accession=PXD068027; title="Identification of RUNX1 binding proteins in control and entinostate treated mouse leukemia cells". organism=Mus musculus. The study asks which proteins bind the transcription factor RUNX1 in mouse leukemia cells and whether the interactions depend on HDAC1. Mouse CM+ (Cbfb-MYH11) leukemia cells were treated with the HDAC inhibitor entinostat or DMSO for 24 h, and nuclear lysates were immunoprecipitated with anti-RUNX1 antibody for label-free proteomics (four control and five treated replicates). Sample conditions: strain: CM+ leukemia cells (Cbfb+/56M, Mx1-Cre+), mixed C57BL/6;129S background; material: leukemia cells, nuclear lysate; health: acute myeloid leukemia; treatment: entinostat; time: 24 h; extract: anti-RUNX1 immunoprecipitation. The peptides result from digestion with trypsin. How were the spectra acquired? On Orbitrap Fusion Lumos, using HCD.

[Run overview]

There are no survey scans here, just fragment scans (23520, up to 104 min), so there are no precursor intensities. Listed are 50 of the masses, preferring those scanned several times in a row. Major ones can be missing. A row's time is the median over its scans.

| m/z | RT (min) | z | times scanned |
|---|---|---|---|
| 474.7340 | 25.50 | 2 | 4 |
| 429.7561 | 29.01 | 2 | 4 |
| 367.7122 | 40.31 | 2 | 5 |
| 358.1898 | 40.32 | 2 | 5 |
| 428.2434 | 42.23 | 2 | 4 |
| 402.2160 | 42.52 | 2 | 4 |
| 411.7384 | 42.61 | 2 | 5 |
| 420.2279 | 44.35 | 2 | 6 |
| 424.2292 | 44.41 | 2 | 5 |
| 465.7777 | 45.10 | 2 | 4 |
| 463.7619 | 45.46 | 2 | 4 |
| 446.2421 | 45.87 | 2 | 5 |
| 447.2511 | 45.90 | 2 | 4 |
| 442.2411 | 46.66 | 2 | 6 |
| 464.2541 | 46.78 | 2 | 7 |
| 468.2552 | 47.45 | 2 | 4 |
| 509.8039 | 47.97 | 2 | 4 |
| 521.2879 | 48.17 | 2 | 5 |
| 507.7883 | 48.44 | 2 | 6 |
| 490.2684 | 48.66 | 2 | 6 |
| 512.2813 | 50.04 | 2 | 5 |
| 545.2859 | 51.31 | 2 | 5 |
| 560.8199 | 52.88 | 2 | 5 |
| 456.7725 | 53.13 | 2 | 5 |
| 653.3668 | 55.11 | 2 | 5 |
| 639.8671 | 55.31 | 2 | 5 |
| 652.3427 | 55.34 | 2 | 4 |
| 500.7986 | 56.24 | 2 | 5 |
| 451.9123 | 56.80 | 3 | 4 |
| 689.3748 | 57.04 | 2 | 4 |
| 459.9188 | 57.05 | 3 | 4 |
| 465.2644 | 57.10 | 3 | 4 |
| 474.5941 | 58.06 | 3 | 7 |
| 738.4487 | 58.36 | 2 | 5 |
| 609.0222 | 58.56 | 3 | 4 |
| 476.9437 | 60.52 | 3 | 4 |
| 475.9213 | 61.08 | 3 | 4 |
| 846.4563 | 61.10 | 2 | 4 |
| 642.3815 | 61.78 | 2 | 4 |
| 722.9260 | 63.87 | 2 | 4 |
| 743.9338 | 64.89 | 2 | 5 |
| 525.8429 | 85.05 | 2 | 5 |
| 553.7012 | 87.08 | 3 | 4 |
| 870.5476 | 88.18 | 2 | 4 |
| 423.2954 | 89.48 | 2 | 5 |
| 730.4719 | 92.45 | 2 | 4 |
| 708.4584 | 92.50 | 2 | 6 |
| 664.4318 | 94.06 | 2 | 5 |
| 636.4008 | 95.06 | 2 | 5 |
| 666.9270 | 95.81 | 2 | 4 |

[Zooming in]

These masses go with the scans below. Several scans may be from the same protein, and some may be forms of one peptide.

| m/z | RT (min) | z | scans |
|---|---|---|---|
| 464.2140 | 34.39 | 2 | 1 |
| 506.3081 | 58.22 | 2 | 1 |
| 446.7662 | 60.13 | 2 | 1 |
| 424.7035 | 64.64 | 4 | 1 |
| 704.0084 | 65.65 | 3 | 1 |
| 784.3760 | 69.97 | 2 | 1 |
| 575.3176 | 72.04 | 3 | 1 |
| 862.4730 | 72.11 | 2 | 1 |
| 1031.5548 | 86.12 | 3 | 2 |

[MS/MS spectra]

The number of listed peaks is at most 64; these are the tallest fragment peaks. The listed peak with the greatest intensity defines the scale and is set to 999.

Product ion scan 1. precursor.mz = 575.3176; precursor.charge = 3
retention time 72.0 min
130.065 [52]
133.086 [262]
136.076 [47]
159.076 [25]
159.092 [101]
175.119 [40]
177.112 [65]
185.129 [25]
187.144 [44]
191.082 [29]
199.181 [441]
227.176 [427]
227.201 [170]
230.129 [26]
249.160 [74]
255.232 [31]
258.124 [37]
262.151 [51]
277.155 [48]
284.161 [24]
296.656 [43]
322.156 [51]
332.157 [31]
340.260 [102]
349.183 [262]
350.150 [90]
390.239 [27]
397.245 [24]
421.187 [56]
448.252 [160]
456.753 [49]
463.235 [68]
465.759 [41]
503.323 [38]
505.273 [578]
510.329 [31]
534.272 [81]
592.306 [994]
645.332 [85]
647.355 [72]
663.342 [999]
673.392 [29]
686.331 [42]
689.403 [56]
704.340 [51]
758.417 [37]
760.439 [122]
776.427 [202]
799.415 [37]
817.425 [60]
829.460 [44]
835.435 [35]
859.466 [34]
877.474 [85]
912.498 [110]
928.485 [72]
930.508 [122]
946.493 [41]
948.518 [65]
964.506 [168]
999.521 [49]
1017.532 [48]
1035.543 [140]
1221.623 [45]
Possible sequences:
  LLIYWASTLASGVSSR 0.75
  other 0.25
Matched peaks: 136.076 immonium Y, 159.076 int(AS), 159.092 immonium W, 175.119 y1, 185.129 int(LA), 199.181 a2, 227.176 b2, 230.129 int(WA-28), 249.160 int(IY-28), 258.124 int(WA), 262.151 y2, 277.155 int(IY), 296.656 y6^2, 322.156 int(YW-28), 332.157 y3-17, 340.260 b3, 349.183 y3, 350.150 int(YW), 390.239 int(LIY), 421.187 int(YWA), 448.252 y4, 463.235 int(IYW), 503.323 b4, 505.273 y5, 534.272 int(IYWA), 592.306 y6, 645.332 y7-18, 663.342 y7, 689.403 b5, 758.417 y8-18, 760.439 b6, 776.427 y8, 829.460 b7-18, 859.466 y9-18, 877.474 y9, 930.508 b8-18, 946.493 y10-18, 948.518 b8, 964.506 y10, 1017.532 y11-18, 1035.543 y11, 1221.623 y12

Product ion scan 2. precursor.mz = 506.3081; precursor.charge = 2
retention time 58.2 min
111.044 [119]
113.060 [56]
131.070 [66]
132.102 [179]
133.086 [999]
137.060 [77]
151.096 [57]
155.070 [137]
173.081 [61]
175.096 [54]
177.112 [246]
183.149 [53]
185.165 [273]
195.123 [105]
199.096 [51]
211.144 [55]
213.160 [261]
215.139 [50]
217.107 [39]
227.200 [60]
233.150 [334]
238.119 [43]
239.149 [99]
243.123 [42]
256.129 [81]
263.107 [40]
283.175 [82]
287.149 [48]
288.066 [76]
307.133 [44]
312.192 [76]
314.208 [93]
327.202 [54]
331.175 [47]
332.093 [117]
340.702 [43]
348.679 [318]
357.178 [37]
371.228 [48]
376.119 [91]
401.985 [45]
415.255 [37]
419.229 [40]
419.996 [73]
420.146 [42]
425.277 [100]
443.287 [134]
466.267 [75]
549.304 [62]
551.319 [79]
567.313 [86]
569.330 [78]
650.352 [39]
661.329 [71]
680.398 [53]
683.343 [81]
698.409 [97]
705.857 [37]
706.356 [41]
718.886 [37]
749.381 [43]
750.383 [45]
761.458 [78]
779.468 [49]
Possible sequences:
  LVTPTPGLTL 0.35
  LVTPTGPLTL 0.20
  other 0.45
Matched peaks (top candidate): 132.102 y1, 185.165 a2, 213.160 b2, 215.139 y2-18, 233.150 y2, 238.119 int(TPG-18), 256.129 int(TPG), 314.208 b3, 466.267 int(PTPGL), 567.313 int(PTPGLT), 680.398 y7-18, 698.409 y7, 761.458 b8-18, 779.468 b8

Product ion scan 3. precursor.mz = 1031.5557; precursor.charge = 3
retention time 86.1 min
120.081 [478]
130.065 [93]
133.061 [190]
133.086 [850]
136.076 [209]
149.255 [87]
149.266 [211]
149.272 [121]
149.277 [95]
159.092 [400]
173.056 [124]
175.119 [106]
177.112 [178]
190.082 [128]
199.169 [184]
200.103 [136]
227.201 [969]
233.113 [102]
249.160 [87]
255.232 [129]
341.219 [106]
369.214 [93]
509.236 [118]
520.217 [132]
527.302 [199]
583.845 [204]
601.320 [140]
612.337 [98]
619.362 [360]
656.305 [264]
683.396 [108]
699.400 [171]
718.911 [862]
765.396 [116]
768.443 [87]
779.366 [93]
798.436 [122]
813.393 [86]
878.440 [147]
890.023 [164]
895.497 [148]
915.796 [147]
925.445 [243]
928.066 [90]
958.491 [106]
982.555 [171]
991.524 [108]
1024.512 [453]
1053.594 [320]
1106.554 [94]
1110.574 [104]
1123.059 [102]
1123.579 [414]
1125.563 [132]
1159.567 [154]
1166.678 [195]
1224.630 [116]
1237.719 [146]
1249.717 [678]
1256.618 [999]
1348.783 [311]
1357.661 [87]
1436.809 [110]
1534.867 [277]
Possible sequences:
  LGLAEQSVLAALAQAVSLTPPGQEFPTAVVD 0.90
Protein: a variant or close relative of DNA ligase 1 (Lig1, P37913)
Matched peaks: 120.081 immonium F, 233.113 y2, 369.214 int(PTAV), 509.236 int(PPGQE), 601.320 y6, 612.337 b6, 656.305 int(PPGQEF), 798.436 b8, 982.555 b10, 1053.594 b11, 1159.567 y11, 1166.678 b12, 1237.719 b13, 1256.618 y12, 1357.661 y13, 1436.809 b15

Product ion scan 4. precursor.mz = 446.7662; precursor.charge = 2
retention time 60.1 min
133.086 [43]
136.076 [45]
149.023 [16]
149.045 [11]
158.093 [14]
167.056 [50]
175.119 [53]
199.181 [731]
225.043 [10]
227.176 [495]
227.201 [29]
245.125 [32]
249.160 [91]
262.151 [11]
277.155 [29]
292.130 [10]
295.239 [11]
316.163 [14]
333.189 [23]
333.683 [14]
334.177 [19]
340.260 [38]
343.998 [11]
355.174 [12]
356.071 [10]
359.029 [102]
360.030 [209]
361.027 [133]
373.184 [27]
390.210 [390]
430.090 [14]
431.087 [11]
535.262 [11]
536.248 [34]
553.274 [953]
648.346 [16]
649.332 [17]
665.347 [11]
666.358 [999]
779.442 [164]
Possible sequences:
  LLLYSQR 0.98
Protein: Phospholipid-transporting ATPase ABCA1 (Abca1, P41233)
Matched peaks: 136.076 immonium Y, 158.093 y1-17, 175.119 y1, 199.181 a2, 227.176 b2, 249.160 int(LY-28), 277.155 int(LY), 333.683 y5^2, 340.260 b3, 373.184 y3-17, 390.210 y3, 535.262 y4-18, 536.248 y4-17, 553.274 y4, 648.346 y5-18, 649.332 y5-17, 666.358 y5, 779.442 y6

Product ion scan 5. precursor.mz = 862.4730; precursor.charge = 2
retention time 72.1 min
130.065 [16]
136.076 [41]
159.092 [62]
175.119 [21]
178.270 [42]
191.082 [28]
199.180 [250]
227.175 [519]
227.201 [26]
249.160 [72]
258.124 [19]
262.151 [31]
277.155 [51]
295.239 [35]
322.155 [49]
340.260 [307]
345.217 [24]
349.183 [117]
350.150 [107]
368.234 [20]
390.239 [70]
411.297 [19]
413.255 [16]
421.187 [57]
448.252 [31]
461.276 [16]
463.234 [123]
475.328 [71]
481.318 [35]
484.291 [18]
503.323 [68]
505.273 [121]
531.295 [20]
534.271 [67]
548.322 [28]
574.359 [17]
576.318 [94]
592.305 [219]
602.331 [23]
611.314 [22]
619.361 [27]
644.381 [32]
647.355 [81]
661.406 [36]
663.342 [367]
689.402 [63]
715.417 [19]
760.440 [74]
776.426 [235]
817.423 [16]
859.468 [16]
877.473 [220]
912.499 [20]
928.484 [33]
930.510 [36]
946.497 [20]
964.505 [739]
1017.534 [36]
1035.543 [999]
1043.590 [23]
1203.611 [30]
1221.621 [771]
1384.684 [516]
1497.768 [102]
Possible sequences:
  LLIYWASTLASGVSSR 0.75
  other 0.25
Matched peaks: 136.076 immonium Y, 159.092 immonium W, 175.119 y1, 199.180 a2, 227.175 b2, 249.160 int(IY-28), 258.124 int(WA), 262.151 y2, 277.155 int(IY), 322.155 int(YW-28), 340.260 b3, 349.183 y3, 350.150 int(YW), 390.239 int(LIY), 421.187 int(YWA), 448.252 y4, 463.234 int(IYW), 475.328 a4, 503.323 b4, 505.273 y5, 534.271 int(IYWA), 576.318 int(LIYW), 592.305 y6, 611.314 y12^2, 661.406 a5, 663.342 y7, 689.402 b5, 760.440 b6, 776.426 y8, 859.468 y9-18, 877.473 y9, 930.510 b8-18, 946.497 y10-18, 964.505 y10, 1017.534 y11-18, 1035.543 y11, 1043.590 b9-18, 1203.611 y12-18, 1221.621 y12, 1384.684 y13, 1497.768 y14

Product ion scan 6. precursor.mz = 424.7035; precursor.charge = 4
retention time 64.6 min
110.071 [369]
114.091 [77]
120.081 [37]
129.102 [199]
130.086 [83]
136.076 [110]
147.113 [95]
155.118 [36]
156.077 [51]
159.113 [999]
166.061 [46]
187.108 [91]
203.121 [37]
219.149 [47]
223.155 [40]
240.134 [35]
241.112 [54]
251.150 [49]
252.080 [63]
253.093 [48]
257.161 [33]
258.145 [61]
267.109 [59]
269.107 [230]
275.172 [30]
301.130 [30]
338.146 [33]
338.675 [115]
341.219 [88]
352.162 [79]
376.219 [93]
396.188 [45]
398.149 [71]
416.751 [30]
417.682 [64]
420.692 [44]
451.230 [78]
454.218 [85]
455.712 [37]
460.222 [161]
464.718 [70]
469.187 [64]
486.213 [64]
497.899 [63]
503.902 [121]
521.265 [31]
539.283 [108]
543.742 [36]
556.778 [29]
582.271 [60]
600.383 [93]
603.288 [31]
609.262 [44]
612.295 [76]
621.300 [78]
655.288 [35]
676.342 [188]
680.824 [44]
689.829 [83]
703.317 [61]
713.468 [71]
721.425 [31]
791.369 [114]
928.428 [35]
Possible sequences: unidentified

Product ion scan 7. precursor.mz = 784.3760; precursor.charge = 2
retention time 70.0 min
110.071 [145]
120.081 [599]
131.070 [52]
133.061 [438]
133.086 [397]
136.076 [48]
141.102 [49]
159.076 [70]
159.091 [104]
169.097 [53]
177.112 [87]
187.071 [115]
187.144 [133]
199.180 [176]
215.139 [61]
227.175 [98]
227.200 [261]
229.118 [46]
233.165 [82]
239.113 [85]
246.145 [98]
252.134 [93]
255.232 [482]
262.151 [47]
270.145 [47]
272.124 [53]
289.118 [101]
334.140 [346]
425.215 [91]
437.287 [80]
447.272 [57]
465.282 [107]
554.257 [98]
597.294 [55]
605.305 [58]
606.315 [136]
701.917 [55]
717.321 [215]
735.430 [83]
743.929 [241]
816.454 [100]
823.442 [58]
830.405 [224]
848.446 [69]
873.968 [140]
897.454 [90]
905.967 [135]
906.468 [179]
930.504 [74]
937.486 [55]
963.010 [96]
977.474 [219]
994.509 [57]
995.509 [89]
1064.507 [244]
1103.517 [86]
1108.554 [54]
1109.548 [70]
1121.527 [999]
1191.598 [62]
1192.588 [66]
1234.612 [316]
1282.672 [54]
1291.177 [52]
Possible sequences:
  DAFLGSFLYEYSR 0.99
Protein: Albumin (ALB, P02769, Bos taurus), a common contaminant
Matched peaks: 120.081 immonium F, 136.076 immonium Y, 159.076 a2, 187.071 b2, 262.151 y2, 334.140 b3, 425.215 y3, 554.257 y4, 717.321 y5, 830.405 y6, 977.474 y7, 1064.507 y8, 1103.517 y9-18, 1121.527 y9, 1234.612 y10

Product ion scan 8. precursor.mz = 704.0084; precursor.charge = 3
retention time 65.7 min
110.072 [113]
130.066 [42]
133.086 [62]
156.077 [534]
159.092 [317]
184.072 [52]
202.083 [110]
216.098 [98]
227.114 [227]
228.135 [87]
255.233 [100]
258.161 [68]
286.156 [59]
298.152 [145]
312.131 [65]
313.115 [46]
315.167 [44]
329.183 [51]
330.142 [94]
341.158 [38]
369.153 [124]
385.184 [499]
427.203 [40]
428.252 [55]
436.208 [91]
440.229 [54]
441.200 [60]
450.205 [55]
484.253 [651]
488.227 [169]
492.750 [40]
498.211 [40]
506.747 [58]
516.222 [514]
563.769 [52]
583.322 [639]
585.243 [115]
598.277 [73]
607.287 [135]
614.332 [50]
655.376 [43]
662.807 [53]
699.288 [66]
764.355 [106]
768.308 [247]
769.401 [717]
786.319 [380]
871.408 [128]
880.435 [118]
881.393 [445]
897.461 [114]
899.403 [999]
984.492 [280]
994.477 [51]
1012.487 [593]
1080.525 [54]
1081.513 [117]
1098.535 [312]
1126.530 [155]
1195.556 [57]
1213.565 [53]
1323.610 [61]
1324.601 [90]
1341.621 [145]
Possible sequences: none found

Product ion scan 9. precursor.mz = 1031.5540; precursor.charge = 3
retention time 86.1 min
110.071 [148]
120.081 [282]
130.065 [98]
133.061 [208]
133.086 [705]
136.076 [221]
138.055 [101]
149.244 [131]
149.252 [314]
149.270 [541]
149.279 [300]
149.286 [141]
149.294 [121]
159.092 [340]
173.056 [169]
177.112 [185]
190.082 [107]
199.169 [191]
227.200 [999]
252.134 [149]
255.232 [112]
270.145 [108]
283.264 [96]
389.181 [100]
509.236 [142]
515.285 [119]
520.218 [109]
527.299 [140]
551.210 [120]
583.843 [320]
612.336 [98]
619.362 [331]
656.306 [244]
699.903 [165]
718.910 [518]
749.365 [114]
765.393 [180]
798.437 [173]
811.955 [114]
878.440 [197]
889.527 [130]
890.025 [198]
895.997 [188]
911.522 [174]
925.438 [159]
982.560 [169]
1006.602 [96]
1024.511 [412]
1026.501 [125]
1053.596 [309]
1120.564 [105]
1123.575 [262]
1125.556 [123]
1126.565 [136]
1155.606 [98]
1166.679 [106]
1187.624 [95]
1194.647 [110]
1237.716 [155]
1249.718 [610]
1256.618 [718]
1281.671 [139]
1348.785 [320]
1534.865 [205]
Same precursor as scan 3 and at about the same time. Shared peaks include that scan's b6, b8, b10, b11, b12, b13 and y12.
Possible sequences:
  LGLAEQSVLAALAQAVSLTPPGQEFPTAVVD 0.90
Protein: a variant or close relative of DNA ligase 1 (Lig1, P37913)
Matched peaks: 120.081 immonium F, 612.336 b6, 798.437 b8, 911.522 b9, 982.560 b10, 1053.596 b11, 1166.679 b12, 1237.716 b13, 1256.618 y12

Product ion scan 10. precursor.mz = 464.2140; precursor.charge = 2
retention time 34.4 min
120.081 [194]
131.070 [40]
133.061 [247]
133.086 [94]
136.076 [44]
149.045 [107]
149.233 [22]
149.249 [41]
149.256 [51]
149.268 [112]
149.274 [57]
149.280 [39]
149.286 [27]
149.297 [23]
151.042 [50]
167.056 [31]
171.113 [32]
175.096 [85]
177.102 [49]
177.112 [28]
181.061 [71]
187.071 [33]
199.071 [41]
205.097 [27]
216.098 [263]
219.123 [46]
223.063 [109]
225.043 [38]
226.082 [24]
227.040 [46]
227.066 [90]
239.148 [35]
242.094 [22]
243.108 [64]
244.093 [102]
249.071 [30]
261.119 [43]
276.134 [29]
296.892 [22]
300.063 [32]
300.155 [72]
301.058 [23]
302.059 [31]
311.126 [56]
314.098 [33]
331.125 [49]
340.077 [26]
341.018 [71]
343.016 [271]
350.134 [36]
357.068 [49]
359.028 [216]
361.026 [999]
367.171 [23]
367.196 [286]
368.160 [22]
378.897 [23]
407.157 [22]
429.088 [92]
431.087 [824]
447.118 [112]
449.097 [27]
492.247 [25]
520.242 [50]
Possible sequences:
  LGEYGFQN 0.65
  other 0.35
Protein: Albumin (ALB, P02769, Bos taurus), a common contaminant, if the peptide is right
Matched peaks: 120.081 immonium F, 133.061 y1, 136.076 immonium Y, 171.113 b2, 243.108 y2-18, 244.093 y2-17, 261.119 y2, 300.155 b3, 492.247 a5, 520.242 b5

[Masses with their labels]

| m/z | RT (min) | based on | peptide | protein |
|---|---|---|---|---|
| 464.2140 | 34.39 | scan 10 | LGEYGFQN (uncertain) | ALB of Bos taurus, a contaminant, if the peptide is right |
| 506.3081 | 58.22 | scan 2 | LVTPTPGLTL (only a guess) | - |
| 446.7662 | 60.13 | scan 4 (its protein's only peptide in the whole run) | LLLYSQR | Abca1 (rests on one peptide) |
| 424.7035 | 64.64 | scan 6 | no label | - |
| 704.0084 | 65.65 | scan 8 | no label | - |
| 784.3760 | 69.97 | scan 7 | DAFLGSFLYEYSR | ALB of Bos taurus, a contaminant |
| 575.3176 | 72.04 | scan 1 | LLIYWASTLASGVSSR (uncertain) | - |
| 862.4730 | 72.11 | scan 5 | LLIYWASTLASGVSSR (uncertain) | - |
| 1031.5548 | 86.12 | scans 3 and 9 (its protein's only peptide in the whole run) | LGLAEQSVLAALAQAVSLTPPGQEFPTAVVD | a variant or close relative of Lig1 (rests on one peptide) |